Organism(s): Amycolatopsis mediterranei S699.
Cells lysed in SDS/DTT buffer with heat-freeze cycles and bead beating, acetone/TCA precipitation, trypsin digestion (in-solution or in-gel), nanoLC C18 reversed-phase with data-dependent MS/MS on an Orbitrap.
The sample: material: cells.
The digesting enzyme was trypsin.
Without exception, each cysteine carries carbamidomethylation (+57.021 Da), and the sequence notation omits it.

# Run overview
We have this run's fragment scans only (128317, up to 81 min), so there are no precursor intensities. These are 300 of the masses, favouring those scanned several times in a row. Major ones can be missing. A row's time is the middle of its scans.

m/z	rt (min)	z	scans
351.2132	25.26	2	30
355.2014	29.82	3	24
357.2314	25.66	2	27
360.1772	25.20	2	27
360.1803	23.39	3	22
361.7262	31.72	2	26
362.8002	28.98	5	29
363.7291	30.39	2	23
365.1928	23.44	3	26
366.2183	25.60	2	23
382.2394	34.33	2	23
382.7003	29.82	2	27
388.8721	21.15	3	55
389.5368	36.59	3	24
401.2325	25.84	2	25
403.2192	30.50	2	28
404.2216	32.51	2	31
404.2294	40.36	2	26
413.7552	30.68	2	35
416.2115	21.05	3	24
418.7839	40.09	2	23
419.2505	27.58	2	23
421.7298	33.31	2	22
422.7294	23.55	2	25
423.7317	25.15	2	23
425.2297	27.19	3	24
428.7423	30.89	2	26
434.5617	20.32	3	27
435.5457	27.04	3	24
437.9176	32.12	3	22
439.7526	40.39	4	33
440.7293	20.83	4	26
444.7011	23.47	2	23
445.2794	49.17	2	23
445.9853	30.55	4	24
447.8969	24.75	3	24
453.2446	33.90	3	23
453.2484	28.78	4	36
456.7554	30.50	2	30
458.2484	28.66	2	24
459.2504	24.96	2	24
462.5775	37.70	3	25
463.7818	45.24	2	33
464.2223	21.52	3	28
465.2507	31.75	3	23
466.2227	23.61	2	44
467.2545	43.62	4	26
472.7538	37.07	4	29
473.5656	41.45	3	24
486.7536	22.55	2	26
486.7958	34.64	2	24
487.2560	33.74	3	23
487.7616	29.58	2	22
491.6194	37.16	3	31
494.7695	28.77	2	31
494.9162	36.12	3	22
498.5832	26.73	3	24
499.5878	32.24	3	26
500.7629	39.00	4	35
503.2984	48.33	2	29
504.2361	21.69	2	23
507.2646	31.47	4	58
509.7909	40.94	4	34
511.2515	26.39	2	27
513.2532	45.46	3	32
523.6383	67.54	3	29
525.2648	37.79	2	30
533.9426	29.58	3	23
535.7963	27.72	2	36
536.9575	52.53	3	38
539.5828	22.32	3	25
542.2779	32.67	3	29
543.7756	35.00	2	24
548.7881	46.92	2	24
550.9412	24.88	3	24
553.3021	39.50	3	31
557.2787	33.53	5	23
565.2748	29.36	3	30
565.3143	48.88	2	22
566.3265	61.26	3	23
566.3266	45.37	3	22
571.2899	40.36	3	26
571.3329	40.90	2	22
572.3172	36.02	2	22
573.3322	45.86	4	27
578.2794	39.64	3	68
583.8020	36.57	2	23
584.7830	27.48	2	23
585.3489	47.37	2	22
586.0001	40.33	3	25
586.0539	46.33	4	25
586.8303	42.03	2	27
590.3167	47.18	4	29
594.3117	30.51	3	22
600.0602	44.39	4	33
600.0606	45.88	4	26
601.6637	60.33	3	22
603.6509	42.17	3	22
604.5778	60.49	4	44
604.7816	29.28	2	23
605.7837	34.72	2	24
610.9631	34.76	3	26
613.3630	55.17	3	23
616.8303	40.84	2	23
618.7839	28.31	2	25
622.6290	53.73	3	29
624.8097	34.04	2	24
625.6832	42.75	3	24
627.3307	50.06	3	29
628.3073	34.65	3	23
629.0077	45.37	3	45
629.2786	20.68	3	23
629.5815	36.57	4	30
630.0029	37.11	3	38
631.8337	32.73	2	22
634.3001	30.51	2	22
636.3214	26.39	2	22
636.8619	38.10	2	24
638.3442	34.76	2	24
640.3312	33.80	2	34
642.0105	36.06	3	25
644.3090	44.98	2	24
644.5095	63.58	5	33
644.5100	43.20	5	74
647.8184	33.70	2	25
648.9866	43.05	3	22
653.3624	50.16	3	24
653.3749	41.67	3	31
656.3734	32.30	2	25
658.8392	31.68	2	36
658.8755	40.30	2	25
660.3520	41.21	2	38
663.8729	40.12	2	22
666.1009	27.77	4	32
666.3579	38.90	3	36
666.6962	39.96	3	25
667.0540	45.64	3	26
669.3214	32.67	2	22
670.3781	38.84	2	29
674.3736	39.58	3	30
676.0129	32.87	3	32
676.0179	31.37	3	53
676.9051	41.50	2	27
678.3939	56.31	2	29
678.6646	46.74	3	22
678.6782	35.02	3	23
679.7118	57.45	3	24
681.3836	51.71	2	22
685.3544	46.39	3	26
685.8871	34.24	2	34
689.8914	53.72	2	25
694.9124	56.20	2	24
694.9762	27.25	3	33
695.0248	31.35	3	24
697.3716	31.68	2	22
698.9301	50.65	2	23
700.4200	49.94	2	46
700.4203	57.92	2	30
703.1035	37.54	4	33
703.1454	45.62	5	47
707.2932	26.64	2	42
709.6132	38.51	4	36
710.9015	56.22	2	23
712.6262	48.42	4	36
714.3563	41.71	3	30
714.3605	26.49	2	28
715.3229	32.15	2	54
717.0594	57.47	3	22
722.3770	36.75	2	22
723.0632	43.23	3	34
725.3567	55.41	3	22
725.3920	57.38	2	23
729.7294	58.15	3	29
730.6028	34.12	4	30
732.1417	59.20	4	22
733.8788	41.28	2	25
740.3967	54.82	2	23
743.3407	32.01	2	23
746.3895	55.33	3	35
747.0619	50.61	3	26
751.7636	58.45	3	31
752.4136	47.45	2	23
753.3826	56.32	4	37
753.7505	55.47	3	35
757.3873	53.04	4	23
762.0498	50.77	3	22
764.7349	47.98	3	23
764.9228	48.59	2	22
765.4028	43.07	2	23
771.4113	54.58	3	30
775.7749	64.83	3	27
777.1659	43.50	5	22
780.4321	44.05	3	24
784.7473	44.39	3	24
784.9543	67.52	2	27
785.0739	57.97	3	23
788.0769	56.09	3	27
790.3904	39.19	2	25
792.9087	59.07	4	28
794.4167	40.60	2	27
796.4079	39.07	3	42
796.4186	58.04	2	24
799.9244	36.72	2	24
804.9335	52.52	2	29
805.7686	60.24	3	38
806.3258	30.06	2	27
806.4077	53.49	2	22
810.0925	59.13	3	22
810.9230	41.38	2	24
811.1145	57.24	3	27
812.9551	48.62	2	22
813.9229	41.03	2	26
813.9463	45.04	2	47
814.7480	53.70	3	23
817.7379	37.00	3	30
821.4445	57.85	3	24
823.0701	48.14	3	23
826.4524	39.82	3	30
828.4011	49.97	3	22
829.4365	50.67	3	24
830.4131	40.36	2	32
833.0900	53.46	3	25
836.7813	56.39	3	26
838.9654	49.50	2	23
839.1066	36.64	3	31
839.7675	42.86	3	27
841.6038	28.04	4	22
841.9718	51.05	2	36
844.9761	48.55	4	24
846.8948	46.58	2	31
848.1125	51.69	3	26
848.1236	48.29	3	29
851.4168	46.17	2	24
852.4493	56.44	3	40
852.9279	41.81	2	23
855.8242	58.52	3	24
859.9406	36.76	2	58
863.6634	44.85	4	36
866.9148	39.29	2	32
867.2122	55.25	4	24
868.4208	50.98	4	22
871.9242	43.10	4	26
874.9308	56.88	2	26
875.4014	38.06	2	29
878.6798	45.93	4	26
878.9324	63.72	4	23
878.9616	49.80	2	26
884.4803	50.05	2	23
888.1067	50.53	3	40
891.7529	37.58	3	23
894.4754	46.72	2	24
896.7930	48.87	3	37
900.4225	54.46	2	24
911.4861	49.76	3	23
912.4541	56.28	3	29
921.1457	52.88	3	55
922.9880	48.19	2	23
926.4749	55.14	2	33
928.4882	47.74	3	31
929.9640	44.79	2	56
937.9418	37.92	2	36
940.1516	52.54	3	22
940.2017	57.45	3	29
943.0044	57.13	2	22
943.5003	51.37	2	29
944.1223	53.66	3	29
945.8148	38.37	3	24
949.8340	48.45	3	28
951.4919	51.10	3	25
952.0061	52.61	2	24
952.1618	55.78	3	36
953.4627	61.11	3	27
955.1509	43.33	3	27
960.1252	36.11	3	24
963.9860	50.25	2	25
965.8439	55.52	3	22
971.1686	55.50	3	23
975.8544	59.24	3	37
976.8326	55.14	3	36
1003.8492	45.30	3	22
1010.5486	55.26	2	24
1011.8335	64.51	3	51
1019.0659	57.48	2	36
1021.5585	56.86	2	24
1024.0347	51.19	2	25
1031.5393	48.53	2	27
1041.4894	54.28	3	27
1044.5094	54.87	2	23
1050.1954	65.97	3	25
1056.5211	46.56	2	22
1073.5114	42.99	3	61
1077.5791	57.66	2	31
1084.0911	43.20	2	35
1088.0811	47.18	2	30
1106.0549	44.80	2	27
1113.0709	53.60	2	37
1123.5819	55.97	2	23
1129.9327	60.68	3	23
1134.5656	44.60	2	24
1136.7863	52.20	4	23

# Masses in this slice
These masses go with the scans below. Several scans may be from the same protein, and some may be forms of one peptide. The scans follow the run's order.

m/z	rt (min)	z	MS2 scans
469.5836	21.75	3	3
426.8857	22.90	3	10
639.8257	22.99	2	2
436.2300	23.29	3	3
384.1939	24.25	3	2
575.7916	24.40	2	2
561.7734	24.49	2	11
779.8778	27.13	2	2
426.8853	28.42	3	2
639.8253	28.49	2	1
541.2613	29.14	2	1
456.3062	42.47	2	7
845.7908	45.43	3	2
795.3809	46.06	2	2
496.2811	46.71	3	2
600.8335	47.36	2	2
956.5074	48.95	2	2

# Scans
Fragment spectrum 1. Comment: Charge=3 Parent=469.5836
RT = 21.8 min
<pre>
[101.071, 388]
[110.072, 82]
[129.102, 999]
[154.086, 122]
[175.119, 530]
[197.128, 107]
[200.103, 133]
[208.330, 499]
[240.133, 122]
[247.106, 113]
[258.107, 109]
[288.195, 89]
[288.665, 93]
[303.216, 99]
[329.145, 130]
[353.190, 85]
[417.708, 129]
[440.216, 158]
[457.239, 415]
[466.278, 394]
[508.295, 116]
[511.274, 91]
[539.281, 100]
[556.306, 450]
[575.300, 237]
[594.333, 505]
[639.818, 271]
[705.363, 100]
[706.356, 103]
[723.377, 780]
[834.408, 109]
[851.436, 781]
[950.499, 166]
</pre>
Peak labels:
y6: 851.436
y5: 723.377
y1: 175.119
y4: 594.333
b6: 556.306
b5: 457.239
y3: 466.278
imm(Q): 101.071
y11++: 639.818
y10++: 575.300
y7: 950.499
b5-NH3: 440.216
int GAA: 200.103
int EGAA: 329.145
y6-NH3++: 417.708
b2-H2O: 240.133
y6-NH3: 834.408
int QE: 258.107
y5-NH3: 706.356
y5-H2O: 705.363
b6-NH3: 539.281
y2: 303.216
y8++: 511.274
y5-H2O++: 353.190
Putative peptide: KEGAAVQEQYKR (99%)
Protein: Glycosyl transferase (RAM_01175, A0A9R0U5N7)

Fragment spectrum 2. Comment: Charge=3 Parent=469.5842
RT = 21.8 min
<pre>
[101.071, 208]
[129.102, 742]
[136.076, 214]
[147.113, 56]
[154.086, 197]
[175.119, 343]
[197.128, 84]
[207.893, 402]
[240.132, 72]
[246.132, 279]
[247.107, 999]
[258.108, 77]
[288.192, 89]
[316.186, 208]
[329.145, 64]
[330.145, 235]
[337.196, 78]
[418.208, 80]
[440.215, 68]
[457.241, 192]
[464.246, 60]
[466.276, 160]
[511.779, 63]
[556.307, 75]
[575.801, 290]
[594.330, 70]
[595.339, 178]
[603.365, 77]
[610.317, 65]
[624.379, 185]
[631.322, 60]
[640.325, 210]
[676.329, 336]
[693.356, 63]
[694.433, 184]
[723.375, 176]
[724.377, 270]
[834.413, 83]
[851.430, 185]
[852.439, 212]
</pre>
The same precursor as scan 1 and at about the same time. Recurring here: scan 1's b5, b6, y1, y3, y4, y5 and y6.
Peak labels:
y1: 175.119
imm(Y): 136.076
imm(Q): 101.071
b5: 457.241
y6: 851.430
y5: 723.375
y3: 466.276
y6-NH3: 834.413
int EGA: 258.108
b6: 556.307
b2-H2O: 240.132
y4: 594.330
b5-NH3: 440.215
int EGAA: 329.145
Putative peptide: KEGAAVQEQYKR (99%)
Protein: Glycosyl transferase (RAM_01175, A0A9R0U5N7)

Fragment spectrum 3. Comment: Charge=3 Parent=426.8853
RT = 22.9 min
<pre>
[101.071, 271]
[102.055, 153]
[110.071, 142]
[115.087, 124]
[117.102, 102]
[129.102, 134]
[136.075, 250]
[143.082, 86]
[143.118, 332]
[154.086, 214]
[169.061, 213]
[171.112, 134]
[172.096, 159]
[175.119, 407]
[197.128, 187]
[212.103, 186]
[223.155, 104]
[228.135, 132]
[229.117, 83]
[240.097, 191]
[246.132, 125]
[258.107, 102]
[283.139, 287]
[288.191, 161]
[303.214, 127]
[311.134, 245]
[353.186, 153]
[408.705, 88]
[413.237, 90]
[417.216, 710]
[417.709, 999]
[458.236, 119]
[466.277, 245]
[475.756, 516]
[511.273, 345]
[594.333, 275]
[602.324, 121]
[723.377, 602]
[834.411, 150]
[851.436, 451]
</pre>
Relative to scan 1, this peptide measures about 128.09 Da lighter. The peaks in common include that scan's y1, y2, y3, y4, y5, y6 and y8++.
Peak labels:
y6-NH3++: 417.709
y6-H2O++: 417.216
y5: 723.377
y7++: 475.756
y6: 851.436
y1: 175.119
y8++: 511.273
int AV-CO: 143.118
y4: 594.333
imm(Q): 101.071
imm(Y): 136.075
b4-H2O: 311.134
y3: 466.277
b2-H2O: 169.061
b3-H2O: 240.097
a1: 102.055
y5-H2O++: 353.186
y6-NH3: 834.411
int AV: 171.112
int VQ: 228.135
y2: 303.214
int AA-CO: 115.087
b3: 258.107
int AA: 143.082
Putative peptide: EGAAVQEQYKR (99%)
Protein: Glycosyl transferase (RAM_01175, A0A9R0U5N7)

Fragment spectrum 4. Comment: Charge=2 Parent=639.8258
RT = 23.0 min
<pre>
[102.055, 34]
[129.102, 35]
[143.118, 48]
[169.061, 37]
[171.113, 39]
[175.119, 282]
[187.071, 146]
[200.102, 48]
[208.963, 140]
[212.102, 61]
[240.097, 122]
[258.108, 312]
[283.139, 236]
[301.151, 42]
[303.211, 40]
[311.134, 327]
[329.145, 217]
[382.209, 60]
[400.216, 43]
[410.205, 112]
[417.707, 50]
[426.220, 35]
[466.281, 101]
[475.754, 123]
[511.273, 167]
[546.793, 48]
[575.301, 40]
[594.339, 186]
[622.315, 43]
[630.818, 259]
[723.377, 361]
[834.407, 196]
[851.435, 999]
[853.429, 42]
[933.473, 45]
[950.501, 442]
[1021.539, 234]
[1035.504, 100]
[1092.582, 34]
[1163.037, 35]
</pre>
Same neutral mass as scan 3, in a different charge state and at about the same time. The peaks in common include that scan's y1, y2, y3, y4, y5, y6, y7++ and y8++.
Peak labels:
y6: 851.435
y7: 950.501
y5: 723.377
b4-H2O: 311.134
b3: 258.108
y1: 175.119
precursor-H2O++: 630.818
y8: 1021.539
b4: 329.145
y6-NH3: 834.407
y4: 594.339
y8++: 511.273
b2: 187.071
y7++: 475.754
b3-H2O: 240.097
b5-H2O: 410.205
y3: 466.281
y6-NH3++: 417.707
int AV-CO: 143.118
y9++: 546.793
int GAA: 200.102
y7-NH3: 933.473
a4: 301.151
y10++: 575.301
y2: 303.211
int AV: 171.113
b2-H2O: 169.061
y6++: 426.220
y9: 1092.582
a1: 102.055
Putative peptide: EGAAVQEQYKR (99%)
Protein: Glycosyl transferase (RAM_01175, A0A9R0U5N7)

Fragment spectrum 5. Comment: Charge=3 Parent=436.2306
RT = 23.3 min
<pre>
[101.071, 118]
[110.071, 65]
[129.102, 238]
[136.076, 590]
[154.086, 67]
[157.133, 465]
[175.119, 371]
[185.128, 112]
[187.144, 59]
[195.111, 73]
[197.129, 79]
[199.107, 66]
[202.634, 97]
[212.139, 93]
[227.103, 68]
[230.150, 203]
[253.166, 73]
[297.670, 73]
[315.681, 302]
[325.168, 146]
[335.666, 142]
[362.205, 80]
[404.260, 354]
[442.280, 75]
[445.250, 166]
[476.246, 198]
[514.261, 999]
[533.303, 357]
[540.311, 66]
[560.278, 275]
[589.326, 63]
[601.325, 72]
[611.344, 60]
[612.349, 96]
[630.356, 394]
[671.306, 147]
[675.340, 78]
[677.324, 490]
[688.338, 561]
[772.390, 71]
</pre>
Peak labels:
b4: 514.261
imm(Y): 136.076
b5: 677.324
y5: 630.356
y1: 175.119
y4: 533.303
y3: 404.260
y5++: 315.681
int TK: 230.150
y3++: 202.634
y5-H2O: 612.349
int TK-H2O: 212.139
b2-NH3: 253.166
int PE: 227.103
int PE-CO: 199.107
Putative peptide: IREDYPETKR (99%)
Protein: Glycosyl transferase (RAM_01175, A0A9R0U5N7)

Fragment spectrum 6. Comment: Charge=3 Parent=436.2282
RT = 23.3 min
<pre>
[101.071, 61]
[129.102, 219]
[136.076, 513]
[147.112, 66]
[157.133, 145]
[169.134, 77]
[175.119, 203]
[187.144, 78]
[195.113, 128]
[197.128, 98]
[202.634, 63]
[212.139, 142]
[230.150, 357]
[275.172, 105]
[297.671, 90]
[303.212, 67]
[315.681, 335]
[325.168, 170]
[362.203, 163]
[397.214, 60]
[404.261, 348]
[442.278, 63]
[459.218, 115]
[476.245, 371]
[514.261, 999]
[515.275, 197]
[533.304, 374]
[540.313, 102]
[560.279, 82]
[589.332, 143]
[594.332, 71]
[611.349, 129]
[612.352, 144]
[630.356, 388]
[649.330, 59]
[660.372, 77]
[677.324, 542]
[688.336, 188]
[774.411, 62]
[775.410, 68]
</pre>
The same precursor as scan 5 and at about the same time. Recurring here: that scan's b4, b5, y1, y3, y3++, y4, y5 and y5++.
Peak labels:
b4: 514.261
b5: 677.324
imm(Y): 136.076
y5: 630.356
y4: 533.304
int TK: 230.150
y3: 404.261
y5++: 315.681
y1: 175.119
int TK-H2O: 212.139
y6-H2O: 775.410
y2: 303.212
y3++: 202.634
y6++: 397.214
a5: 649.330
Putative peptide: IREDYPETKR (99%)
Protein: Glycosyl transferase (RAM_01175, A0A9R0U5N7)

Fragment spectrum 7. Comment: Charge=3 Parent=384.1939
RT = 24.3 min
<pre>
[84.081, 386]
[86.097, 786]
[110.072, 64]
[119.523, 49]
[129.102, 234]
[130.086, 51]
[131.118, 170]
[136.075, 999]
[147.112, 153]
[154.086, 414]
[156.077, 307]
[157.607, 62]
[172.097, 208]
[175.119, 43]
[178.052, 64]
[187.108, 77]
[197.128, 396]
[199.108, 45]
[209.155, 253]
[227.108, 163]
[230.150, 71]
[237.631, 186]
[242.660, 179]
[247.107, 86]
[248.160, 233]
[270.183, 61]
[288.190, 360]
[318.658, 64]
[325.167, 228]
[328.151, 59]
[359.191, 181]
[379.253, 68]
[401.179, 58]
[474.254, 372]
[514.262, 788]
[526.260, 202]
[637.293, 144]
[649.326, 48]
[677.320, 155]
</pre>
Compared with scan 6, the neutral mass is about 156.10 Da lighter. The peaks in common include scan 6's b4 and b5. Moved by the same mass, divided by the ion's charge: that scan's y2 to 147.112 (y1 here), y3 to 248.160 (y2 here), y5 to 474.254 (y4 here), y5++ to 237.631 (y4++ here).
Peak labels:
imm(Y): 136.075
b4: 514.262
imm(L/I): 86.097
imm(K-NH3): 84.081
y4: 474.254
y1-H2O: 129.102
y2: 248.160
y4++: 237.631
y3-H2O: 359.191
b5: 677.320
y1: 147.112
y2-H2O: 230.150
int PET: 328.151
int RED: 401.179
y1-NH3: 130.086
a5: 649.326
Putative peptide: IREDYPETK (90%)
Protein: Glycosyl transferase (RAM_01175, A0A9R0U5N7)

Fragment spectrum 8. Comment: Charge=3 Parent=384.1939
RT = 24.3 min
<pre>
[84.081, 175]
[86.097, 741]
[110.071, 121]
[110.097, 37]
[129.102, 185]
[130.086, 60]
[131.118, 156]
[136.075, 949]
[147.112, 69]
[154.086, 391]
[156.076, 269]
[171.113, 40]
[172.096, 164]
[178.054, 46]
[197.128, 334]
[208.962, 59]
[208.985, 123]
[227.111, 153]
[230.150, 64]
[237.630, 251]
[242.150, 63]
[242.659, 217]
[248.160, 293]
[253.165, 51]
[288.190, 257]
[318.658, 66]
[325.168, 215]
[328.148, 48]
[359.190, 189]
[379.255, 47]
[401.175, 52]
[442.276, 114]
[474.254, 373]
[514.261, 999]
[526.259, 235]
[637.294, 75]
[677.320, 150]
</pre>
Same precursor as scan 7 and at about the same time. The peaks in common include scan 7's b4, b5, y1, y2, y4 and y4++.
Peak labels:
b4: 514.261
imm(Y): 136.075
imm(L/I): 86.097
y4: 474.254
y2: 248.160
y4++: 237.630
y3-H2O: 359.190
y1-H2O: 129.102
imm(K-NH3): 84.081
b5: 677.320
y1: 147.112
y2-H2O: 230.150
y1-NH3: 130.086
int RED: 401.175
b2-NH3: 253.165
int PET: 328.148
Putative peptide: IREDYPETK (90%)
Protein: Glycosyl transferase (RAM_01175, A0A9R0U5N7)

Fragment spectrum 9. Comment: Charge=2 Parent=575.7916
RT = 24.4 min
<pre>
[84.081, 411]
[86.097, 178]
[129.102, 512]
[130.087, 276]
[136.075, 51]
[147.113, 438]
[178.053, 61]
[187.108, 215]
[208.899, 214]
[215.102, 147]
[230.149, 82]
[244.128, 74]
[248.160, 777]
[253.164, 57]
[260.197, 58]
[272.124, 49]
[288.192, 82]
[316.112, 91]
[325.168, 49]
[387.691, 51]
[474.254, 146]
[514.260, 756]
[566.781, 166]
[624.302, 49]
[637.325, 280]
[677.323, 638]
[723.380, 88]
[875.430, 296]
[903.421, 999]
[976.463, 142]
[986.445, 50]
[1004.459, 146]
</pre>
The same neutral mass as scan 7, at another charge and at about the same time. Recurring here: scan 7's b4, b5, y1, y2 and y4.
Peak labels:
b7: 903.421
y2: 248.160
b4: 514.260
b5: 677.323
y1-H2O: 129.102
y1: 147.113
imm(K-NH3): 84.081
y5: 637.325
y1-NH3: 130.087
imm(L/I): 86.097
precursor-H2O++: 566.781
b8: 1004.459
y4: 474.254
y2-H2O: 230.149
b2-NH3: 253.164
b6++: 387.691
imm(Y): 136.075
b8-H2O: 986.445
Putative peptide: IREDYPETK (99%)
Protein: Glycosyl transferase (RAM_01175, A0A9R0U5N7)

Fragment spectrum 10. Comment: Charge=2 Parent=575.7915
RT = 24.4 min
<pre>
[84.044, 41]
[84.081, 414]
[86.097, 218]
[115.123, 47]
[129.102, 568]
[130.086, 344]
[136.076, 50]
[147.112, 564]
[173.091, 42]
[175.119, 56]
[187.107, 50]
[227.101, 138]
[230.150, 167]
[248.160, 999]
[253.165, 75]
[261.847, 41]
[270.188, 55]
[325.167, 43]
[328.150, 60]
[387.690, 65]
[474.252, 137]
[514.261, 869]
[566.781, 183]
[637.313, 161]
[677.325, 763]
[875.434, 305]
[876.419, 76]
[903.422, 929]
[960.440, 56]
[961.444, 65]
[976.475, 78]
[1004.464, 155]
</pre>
The same precursor as scan 9 and at about the same time. Recurring here: that scan's b5, b6++, b7, b8, y1, y2, y4 and y5.
Peak labels:
y2: 248.160
b7: 903.422
b4: 514.261
b5: 677.325
y1-H2O: 129.102
y1: 147.112
imm(K-NH3): 84.081
y1-NH3: 130.086
imm(L/I): 86.097
precursor-H2O++: 566.781
y2-H2O: 230.150
y5: 637.313
b8: 1004.464
int PE: 227.101
y4: 474.252
a8: 976.475
b2-NH3: 253.165
b6++: 387.690
int PET: 328.150
b2: 270.188
imm(Y): 136.076
imm(E-H2O): 84.044
Putative peptide: IREDYPETK (99%)
Protein: Glycosyl transferase (RAM_01175, A0A9R0U5N7)

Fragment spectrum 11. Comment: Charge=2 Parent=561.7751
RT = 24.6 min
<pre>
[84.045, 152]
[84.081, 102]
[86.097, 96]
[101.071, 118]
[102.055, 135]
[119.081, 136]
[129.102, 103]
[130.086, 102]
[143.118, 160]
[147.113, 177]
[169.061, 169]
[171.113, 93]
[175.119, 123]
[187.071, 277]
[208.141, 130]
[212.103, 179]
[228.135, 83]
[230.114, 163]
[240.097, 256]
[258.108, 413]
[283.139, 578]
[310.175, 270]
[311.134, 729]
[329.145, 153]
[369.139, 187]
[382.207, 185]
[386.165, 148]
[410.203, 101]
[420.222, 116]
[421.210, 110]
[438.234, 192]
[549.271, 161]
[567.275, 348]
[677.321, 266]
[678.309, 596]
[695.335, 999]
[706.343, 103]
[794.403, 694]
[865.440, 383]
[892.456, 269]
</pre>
Relative to scan 3, this peptide measures about 156.10 Da lighter. Shared peaks include scan 3's b3. Moved by the same mass: that scan's y2 to 147.113 (y1 here), y3 to 310.175 (y2 here), y4 to 438.234 (y3 here), y5 to 567.275 (y4 here), y6 to 695.335 (y5 here).
Peak labels:
y5: 695.335
b4-H2O: 311.134
y6: 794.403
y5-NH3: 678.309
b3: 258.108
y7: 865.440
y4: 567.275
b2: 187.071
y2: 310.175
y5-H2O: 677.321
b3-H2O: 240.097
y3: 438.234
y1: 147.113
b2-H2O: 169.061
a3: 230.114
y4-H2O: 549.271
int AV-CO: 143.118
b4: 329.145
imm(E-H2O): 84.045
int QEQ: 386.165
a1: 102.055
imm(Q): 101.071
y3-H2O: 420.222
y3-NH3: 421.210
y1-H2O: 129.102
y1-NH3: 130.086
imm(K-NH3): 84.081
b5-H2O: 410.203
int AV: 171.113
int VQ: 228.135
Putative peptide: EGAAVQEQYK (99%)
Protein: Glycosyl transferase (RAM_01175, A0A9R0U5N7)

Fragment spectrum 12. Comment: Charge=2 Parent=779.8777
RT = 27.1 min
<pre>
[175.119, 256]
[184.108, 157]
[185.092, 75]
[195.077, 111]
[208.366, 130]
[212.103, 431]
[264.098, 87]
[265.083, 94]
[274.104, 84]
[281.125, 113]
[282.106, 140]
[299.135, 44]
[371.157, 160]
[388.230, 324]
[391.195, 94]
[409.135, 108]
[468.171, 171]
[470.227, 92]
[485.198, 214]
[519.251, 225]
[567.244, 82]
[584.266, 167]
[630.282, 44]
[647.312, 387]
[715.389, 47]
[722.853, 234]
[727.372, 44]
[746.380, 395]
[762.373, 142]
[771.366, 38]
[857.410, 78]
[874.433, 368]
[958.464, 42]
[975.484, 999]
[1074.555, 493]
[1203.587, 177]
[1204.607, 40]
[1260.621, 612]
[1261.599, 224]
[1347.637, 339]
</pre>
Peak labels:
y8: 975.484
y11: 1260.621
y9: 1074.555
b2: 212.103
y6: 746.380
y5: 647.312
y7: 874.433
y12: 1347.637
y1: 175.119
y13++: 722.853
y4: 519.251
b5: 485.198
y10: 1203.587
b5-NH3: 468.171
b6: 584.266
int PSGE: 371.157
a2: 184.108
b3-NH3: 282.106
b3-H2O: 281.125
b2-NH3: 195.077
y3: 391.195
int PSGEV: 470.227
int SGE: 274.104
b6-NH3: 567.244
y7-NH3: 857.410
int PS: 185.092
y5-NH3: 630.282
b3: 299.135
y8-NH3: 958.464
precursor-NH3++: 771.366
Putative peptide: NPSGEVTQVQQTDR (99%)
Protein: Uncharacterized protein (RAM_44095, A0A9R0P6Z7)

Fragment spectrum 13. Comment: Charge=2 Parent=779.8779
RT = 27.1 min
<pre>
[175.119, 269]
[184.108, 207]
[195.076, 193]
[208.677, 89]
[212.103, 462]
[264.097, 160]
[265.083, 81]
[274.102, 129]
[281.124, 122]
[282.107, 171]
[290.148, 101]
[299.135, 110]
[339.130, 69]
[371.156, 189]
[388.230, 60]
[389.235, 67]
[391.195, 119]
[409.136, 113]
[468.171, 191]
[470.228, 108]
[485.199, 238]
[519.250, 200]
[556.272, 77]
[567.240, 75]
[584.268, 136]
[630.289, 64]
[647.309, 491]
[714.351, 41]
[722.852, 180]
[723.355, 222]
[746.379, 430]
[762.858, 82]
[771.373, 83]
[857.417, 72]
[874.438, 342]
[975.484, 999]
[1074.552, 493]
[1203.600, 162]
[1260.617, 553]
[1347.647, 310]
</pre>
Same precursor as scan 12 and at about the same time. Shared peaks include that scan's y6, y7, y8, y9, y10, y11, y12 and y13++.
Peak labels:
y8: 975.484
y11: 1260.617
y9: 1074.552
y5: 647.309
b2: 212.103
y6: 746.379
y7: 874.438
y12: 1347.647
y1: 175.119
b5: 485.199
y13++ M+1: 723.355
a2: 184.108
y4: 519.250
b2-NH3: 195.076
b5-NH3: 468.171
int PSGE: 371.156
y13++: 722.852
b3-NH3: 282.107
y10: 1203.600
b6: 584.268
int SGE: 274.102
b3-H2O: 281.124
y3: 391.195
b3: 299.135
int PSGEV: 470.228
y2: 290.148
a6: 556.272
b6-NH3: 567.240
y7-NH3: 857.417
b4-NH3: 339.130
y5-NH3: 630.289
Putative peptide: NPSGEVTQVQQTDR (99%)
Protein: Uncharacterized protein (RAM_44095, A0A9R0P6Z7)

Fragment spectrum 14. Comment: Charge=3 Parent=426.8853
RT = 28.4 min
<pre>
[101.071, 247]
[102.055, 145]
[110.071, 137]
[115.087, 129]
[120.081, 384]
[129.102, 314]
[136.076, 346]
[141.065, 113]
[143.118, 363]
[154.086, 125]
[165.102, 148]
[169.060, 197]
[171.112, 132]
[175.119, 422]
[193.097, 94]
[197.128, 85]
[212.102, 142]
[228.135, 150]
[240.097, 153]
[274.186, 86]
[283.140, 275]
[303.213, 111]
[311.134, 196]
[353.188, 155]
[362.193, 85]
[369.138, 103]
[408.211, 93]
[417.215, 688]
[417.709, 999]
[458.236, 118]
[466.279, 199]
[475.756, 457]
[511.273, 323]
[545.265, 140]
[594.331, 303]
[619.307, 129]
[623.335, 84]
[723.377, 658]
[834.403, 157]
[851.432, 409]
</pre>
The same precursor as scan 3, but 6 min later. Recurring here: that scan's y1, y2, y3, y4, y5, y6, y7++ and y8++.
Peak labels:
y6-NH3++: 417.709
y6-H2O++: 417.215
y5: 723.377
y7++: 475.756
y1: 175.119
y6: 851.432
int AV-CO: 143.118
imm(Y): 136.076
y8++: 511.273
y4: 594.331
imm(Q): 101.071
y3: 466.279
b2-H2O: 169.060
b4-H2O: 311.134
y6-NH3: 834.403
y5-H2O++: 353.188
b3-H2O: 240.097
int VQ: 228.135
a1: 102.055
int AV: 171.112
y2: 303.213
y5++: 362.193
Putative peptide: EGAAVQEQYKR (99%)
Protein: Glycosyl transferase (RAM_01175, A0A9R0U5N7)

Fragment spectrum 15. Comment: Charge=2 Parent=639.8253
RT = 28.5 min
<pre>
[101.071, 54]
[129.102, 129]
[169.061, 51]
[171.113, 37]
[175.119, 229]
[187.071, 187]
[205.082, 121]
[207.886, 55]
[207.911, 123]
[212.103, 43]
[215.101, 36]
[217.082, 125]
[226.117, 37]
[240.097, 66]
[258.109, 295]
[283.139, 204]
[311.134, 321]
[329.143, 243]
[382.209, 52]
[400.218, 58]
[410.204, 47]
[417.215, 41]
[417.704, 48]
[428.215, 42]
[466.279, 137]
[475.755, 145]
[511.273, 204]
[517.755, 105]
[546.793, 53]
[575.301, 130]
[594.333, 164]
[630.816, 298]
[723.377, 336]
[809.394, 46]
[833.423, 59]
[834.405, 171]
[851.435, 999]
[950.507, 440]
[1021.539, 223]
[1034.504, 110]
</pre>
Same precursor as scan 4, but 5 min later. Recurring here: scan 4's y5, y6, y7, y7++, y8, y8++, y9++ and y10++.
Peak labels:
y6: 851.435
y7: 950.507
y5: 723.377
b4-H2O: 311.134
precursor-H2O++: 630.816
b3: 258.109
b4: 329.143
y1: 175.119
y8: 1021.539
y8++: 511.273
b2: 187.071
y6-NH3: 834.405
y4: 594.333
y7++: 475.755
y3: 466.279
y10++: 575.301
b3-H2O: 240.097
y6-H2O: 833.423
a5: 400.218
imm(Q): 101.071
y9++: 546.793
b2-H2O: 169.061
y6-NH3++: 417.704
b5-H2O: 410.204
b5: 428.215
y6-H2O++: 417.215
int AV: 171.113
Putative peptide: EGAAVQEQYKR (99%)
Protein: Glycosyl transferase (RAM_01175, A0A9R0U5N7)

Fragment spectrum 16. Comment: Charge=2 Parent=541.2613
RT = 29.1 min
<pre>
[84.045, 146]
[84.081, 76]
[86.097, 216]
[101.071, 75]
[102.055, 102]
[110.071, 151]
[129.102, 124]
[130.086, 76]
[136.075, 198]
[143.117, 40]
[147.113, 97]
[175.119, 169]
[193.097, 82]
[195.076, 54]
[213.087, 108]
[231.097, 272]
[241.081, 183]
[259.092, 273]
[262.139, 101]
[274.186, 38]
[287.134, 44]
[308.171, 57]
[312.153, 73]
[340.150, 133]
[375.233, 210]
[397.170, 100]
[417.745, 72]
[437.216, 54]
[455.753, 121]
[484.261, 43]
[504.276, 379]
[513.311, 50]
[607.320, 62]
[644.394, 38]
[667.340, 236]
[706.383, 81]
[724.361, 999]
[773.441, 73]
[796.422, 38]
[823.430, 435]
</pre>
Peak labels:
y6: 724.361
y7: 823.430
y4: 504.276
b2: 259.092
a2: 231.097
y5: 667.340
y3: 375.233
imm(Y): 136.075
b2-H2O: 241.081
y1: 175.119
imm(E-H2O): 84.045
b3-H2O: 340.150
a1: 102.055
b4-H2O: 397.170
y2: 274.186
Putative peptide: EEVGYETVR (99%)
Protein: Uncharacterized protein (RAM_44095, A0A9R0P6Z7)

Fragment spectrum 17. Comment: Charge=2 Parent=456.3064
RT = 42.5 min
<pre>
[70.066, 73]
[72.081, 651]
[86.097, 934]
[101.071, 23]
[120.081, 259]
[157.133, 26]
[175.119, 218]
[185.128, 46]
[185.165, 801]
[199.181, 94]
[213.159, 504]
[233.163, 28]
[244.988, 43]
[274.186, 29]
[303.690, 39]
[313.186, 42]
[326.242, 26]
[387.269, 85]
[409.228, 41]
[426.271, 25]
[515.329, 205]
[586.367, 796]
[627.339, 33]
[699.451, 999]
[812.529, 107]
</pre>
Peak labels:
y6: 699.451
imm(L/I): 86.097
a2: 185.165
y5: 586.367
imm(V): 72.081
b2: 213.159
y1: 175.119
y4: 515.329
y7: 812.529
y3: 387.269
int IA: 185.128
int IAQ: 313.186
y2: 274.186
b3: 326.242
int IA-CO: 157.133
int LIAQ: 426.271
imm(Q): 101.071
Putative peptide: VLIAQLVR (99%)
Protein: Glycosyl transferase (RAM_01175, A0A9R0U5N7)

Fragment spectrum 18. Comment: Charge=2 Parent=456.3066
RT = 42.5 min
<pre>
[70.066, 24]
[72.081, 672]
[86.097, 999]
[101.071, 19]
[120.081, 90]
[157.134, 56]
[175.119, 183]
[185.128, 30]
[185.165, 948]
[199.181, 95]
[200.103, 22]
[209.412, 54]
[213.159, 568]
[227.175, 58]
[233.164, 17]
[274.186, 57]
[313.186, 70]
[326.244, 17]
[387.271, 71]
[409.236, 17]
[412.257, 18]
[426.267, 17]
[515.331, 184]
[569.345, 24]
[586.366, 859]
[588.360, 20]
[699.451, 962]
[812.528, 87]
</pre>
Same precursor as scan 17 and at about the same time. The peaks in common include scan 17's b3, y1, y2, y3, y4, y5, y6 and y7.
Peak labels:
imm(L/I): 86.097
y6: 699.451
a2: 185.165
y5: 586.366
imm(V): 72.081
b2: 213.159
y4: 515.331
y1: 175.119
int LI-CO: 199.181
y7: 812.528
y3: 387.271
int IAQ: 313.186
int LI: 227.175
y2: 274.186
int IA-CO: 157.134
int IA: 185.128
y5-NH3: 569.345
int AQ: 200.103
imm(Q): 101.071
int AQLV: 412.257
b3: 326.244
Putative peptide: VLIAQLVR (99%)
Protein: Glycosyl transferase (RAM_01175, A0A9R0U5N7)

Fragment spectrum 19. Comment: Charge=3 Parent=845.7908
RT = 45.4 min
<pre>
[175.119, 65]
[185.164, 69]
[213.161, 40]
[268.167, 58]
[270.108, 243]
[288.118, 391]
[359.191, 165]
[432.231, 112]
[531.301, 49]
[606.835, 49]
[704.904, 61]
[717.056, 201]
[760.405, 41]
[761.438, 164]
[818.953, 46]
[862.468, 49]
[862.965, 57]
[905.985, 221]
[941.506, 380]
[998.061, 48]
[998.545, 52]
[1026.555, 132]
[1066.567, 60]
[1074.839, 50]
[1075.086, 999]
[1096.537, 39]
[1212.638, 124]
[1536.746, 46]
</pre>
Peak labels:
y21++: 1075.086
b3: 288.118
y18++: 941.506
b3-H2O: 270.108
y17++: 905.985
int IASS: 359.191
y14++: 761.438
y20++: 1026.555
y1: 175.119
y13++: 704.904
y21-NH3++: 1066.567
y16++ M+1: 862.965
y16++: 862.468
y19++: 998.061
y15++: 818.953
Putative peptide: ATDVPGIASSDIGIINSSPRPALQR (90%)
Protein: Glycosyl transferase (RAM_01175, A0A9R0U5N7)

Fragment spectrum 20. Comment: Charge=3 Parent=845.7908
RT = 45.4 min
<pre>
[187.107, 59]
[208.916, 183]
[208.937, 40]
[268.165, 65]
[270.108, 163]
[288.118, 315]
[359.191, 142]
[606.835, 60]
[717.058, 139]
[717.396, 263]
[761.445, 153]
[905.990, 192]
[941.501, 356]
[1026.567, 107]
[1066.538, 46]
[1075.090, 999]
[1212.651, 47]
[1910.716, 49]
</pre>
The same precursor as scan 19 and at about the same time. Shared peaks include scan 19's b3, y14++, y17++, y18++, y20++ and y21++.
Peak labels:
y21++: 1075.090
y18++: 941.501
b3: 288.118
y17++: 905.990
b3-H2O: 270.108
y14++: 761.445
int IASS: 359.191
y20++: 1026.567
int PGI: 268.165
Putative peptide: ATDVPGIASSDIGIINSSPRPALQR (90%)
Protein: Glycosyl transferase (RAM_01175, A0A9R0U5N7)

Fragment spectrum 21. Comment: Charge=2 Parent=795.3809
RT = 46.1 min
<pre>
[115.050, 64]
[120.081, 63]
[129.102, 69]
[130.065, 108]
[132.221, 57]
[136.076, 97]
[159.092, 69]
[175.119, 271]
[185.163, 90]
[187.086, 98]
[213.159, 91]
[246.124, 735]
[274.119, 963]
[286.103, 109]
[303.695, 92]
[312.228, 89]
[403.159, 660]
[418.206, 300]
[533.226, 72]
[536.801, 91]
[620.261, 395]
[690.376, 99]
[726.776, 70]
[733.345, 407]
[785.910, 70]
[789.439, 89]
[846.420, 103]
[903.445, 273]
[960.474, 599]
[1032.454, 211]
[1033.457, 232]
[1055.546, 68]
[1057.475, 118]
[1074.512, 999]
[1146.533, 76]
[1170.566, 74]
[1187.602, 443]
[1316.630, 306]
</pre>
Peak labels:
y10: 1074.512
b2: 274.119
a2: 246.124
b3: 403.159
y9: 960.474
y11: 1187.602
y6: 733.345
y5: 620.261
y12: 1316.630
y3: 418.206
y8: 903.445
y1: 175.119
y10-NH3: 1057.475
y7: 846.420
y11-NH3: 1170.566
y4: 533.226
imm(W): 159.092
int GG: 115.050
Putative peptide: SWEINGGLLSDQDR (99%)
Protein: Serine/threonine protein phosphatase (RAM_43670, A0A9R0UDQ9)

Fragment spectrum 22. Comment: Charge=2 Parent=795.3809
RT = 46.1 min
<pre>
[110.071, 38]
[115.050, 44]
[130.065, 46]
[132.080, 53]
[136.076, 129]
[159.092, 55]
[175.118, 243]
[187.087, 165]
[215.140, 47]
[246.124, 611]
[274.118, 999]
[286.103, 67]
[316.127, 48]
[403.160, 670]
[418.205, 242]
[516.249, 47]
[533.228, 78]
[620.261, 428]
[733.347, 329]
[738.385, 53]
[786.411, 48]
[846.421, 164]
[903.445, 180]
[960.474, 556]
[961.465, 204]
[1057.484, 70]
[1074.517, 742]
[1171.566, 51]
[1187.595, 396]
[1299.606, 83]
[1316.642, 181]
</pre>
Same precursor as scan 21 and at about the same time. Recurring here: scan 21's y5, y6, y7, y8, y9, y10, y11 and y12.
Peak labels:
b2: 274.118
y10: 1074.517
b3: 403.160
a2: 246.124
y9: 960.474
y5: 620.261
y11: 1187.595
y6: 733.347
y1: 175.118
y3: 418.205
y12: 1316.642
y8: 903.445
y7: 846.421
y12-NH3: 1299.606
y4: 533.228
y10-NH3: 1057.484
imm(W): 159.092
int WE: 316.127
b4: 516.249
int GG: 115.050
Putative peptide: SWEINGGLLSDQDR (99%)
Protein: Serine/threonine protein phosphatase (RAM_43670, A0A9R0UDQ9)

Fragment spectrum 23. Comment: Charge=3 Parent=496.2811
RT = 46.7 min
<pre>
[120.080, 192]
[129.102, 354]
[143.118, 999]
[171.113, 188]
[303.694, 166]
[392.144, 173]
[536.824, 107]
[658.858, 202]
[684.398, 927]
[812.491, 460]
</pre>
Peak labels:
a2: 143.118
y6: 684.398
y7: 812.491
y11++: 658.858
imm(F): 120.080
b2: 171.113
int EDF: 392.144
y9++: 536.824
Putative peptide: AVEDFLKGPEILR (90%)
Protein: Glycosyl transferase (RAM_01175, A0A9R0U5N7)

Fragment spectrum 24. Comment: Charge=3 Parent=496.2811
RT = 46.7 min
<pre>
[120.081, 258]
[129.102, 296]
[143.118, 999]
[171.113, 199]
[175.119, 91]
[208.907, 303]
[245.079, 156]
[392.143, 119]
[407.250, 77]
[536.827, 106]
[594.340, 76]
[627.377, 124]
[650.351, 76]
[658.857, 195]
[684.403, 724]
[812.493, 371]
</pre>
The same precursor as scan 23 and at about the same time. Recurring here: that scan's b2, y6, y7, y9++ and y11++.
Peak labels:
a2: 143.118
y6: 684.403
y7: 812.493
imm(F): 120.081
b2: 171.113
y11++: 658.857
y5: 627.377
int EDF: 392.143
y9++: 536.827
y1: 175.119
y10++: 594.340
y11-NH3++: 650.351
Putative peptide: AVEDFLKGPEILR (99%)
Protein: Glycosyl transferase (RAM_01175, A0A9R0U5N7)

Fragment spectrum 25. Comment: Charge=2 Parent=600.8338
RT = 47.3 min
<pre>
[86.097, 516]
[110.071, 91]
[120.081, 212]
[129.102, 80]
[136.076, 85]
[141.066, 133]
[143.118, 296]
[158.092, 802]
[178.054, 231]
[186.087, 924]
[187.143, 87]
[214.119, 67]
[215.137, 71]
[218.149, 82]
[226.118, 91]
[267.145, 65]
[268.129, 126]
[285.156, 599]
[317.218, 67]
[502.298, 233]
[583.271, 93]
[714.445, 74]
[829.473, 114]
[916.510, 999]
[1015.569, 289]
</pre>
Peak labels:
y9: 916.510
b2: 186.087
a2: 158.092
b3: 285.156
imm(L/I): 86.097
y10: 1015.569
y5: 502.298
b3-NH3: 268.129
y8: 829.473
b6-NH3: 583.271
y2: 218.149
y1-H2O: 129.102
y7: 714.445
int VN: 214.119
y3: 317.218
b3-H2O: 267.145
Putative peptide: NAVSDIVNAVAK (99%)
Protein: Uncharacterized protein (RAM_44095, A0A9R0P6Z7)

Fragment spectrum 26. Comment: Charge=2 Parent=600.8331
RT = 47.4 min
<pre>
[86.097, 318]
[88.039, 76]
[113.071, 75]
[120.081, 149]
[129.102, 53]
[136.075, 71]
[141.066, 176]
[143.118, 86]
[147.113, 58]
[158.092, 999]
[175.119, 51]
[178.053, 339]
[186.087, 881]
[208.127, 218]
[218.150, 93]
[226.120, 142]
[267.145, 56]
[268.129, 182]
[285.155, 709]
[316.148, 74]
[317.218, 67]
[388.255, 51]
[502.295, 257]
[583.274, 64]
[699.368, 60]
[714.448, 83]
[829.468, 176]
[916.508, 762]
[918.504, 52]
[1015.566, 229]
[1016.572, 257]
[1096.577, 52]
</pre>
Same precursor as scan 25 and at about the same time. Recurring here: scan 25's b3, y2, y3, y5, y7, y8, y9 and y10.
Peak labels:
a2: 158.092
b2: 186.087
y9: 916.508
b3: 285.155
imm(L/I): 86.097
y5: 502.295
y10 M+1: 1016.572
y10: 1015.566
b3-NH3: 268.129
y8: 829.468
y2: 218.150
y7: 714.448
imm(D): 88.039
int SDI: 316.148
y3: 317.218
b6-NH3: 583.274
b7: 699.368
y1: 147.113
b3-H2O: 267.145
y1-H2O: 129.102
y4: 388.255
Putative peptide: NAVSDIVNAVAK (99%)
Protein: Uncharacterized protein (RAM_44095, A0A9R0P6Z7)

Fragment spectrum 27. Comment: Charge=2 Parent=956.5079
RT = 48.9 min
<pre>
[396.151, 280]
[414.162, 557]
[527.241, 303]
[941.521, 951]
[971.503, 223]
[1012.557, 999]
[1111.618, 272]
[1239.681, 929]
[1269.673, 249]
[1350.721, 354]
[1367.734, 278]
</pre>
Peak labels:
y9: 1012.557
y8: 941.521
y12: 1239.681
y13-NH3: 1350.721
b6-H2O: 527.241
y13: 1367.734
y10: 1111.618
Putative peptide: ESGGTIQGAVAPDLLDQIK (90%)
Protein: Uncharacterized protein (RAM_44095, A0A9R0P6Z7)

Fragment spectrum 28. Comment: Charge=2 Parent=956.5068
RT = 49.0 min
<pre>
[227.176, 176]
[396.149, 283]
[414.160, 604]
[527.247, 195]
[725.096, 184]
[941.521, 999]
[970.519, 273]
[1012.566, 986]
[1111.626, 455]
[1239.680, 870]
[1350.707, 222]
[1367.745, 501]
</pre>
The same precursor as scan 27 and at about the same time. Shared peaks include scan 27's y8, y9, y10, y12 and y13.
Peak labels:
y8: 941.521
y9: 1012.566
y12: 1239.680
b5-H2O: 414.160
y13: 1367.745
y10: 1111.626
y13-NH3: 1350.707
b6-H2O: 527.247
Putative peptide: ESGGTIQGAVAPDLLDQIK (90%)
Protein: Uncharacterized protein (RAM_44095, A0A9R0P6Z7)

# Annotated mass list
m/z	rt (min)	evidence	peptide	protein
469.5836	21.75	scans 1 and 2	KEGAAVQEQYKR	Glycosyl transferase (A0A9R0U5N7)
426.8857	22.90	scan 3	EGAAVQEQYKR	Glycosyl transferase (A0A9R0U5N7)
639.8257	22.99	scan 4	EGAAVQEQYKR	Glycosyl transferase (A0A9R0U5N7)
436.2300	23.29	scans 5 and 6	IREDYPETKR	Glycosyl transferase (A0A9R0U5N7)
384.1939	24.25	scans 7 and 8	IREDYPETK	Glycosyl transferase (A0A9R0U5N7)
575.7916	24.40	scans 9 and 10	IREDYPETK	Glycosyl transferase (A0A9R0U5N7)
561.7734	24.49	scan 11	EGAAVQEQYK	Glycosyl transferase (A0A9R0U5N7)
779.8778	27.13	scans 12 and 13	NPSGEVTQVQQTDR	Uncharacterized protein (A0A9R0P6Z7)
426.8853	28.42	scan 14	EGAAVQEQYKR	Glycosyl transferase (A0A9R0U5N7)
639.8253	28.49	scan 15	EGAAVQEQYKR	Glycosyl transferase (A0A9R0U5N7)
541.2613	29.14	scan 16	EEVGYETVR	Uncharacterized protein (A0A9R0P6Z7)
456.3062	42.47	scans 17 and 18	VLIAQLVR	Glycosyl transferase (A0A9R0U5N7)
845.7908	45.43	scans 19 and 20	ATDVPGIASSDIGIINSSPRPALQR	Glycosyl transferase (A0A9R0U5N7)
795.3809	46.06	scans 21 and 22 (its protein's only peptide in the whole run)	SWEINGGLLSDQDR	Serine/threonine protein phosphatase (A0A9R0UDQ9) (rests on one peptide)
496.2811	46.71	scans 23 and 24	AVEDFLKGPEILR	Glycosyl transferase (A0A9R0U5N7)
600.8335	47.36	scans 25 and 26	NAVSDIVNAVAK	Uncharacterized protein (A0A9R0P6Z7)
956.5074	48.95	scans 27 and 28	ESGGTIQGAVAPDLLDQIK	Uncharacterized protein (A0A9R0P6Z7)

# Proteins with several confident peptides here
- Scans 1, 2, 3, 4, 5, 6, 7, 8, 9, 10, 11, 14, 15, 17, 18, 19, 20, 23 and 24: 8 peptides of Glycosyl transferase (RAM_01175, A0A9R0U5N7). These scans cover residues 453-460, 476-488, 501-510, 513-537 and 611-622 of its 639 residues.
- Scans 12, 13, 16, 25, 26, 27 and 28: 4 peptides of Uncharacterized protein (RAM_44095, A0A9R0P6Z7). These scans cover residues 77-90, 160-171, 208-216 and 234-252 of its 293 residues.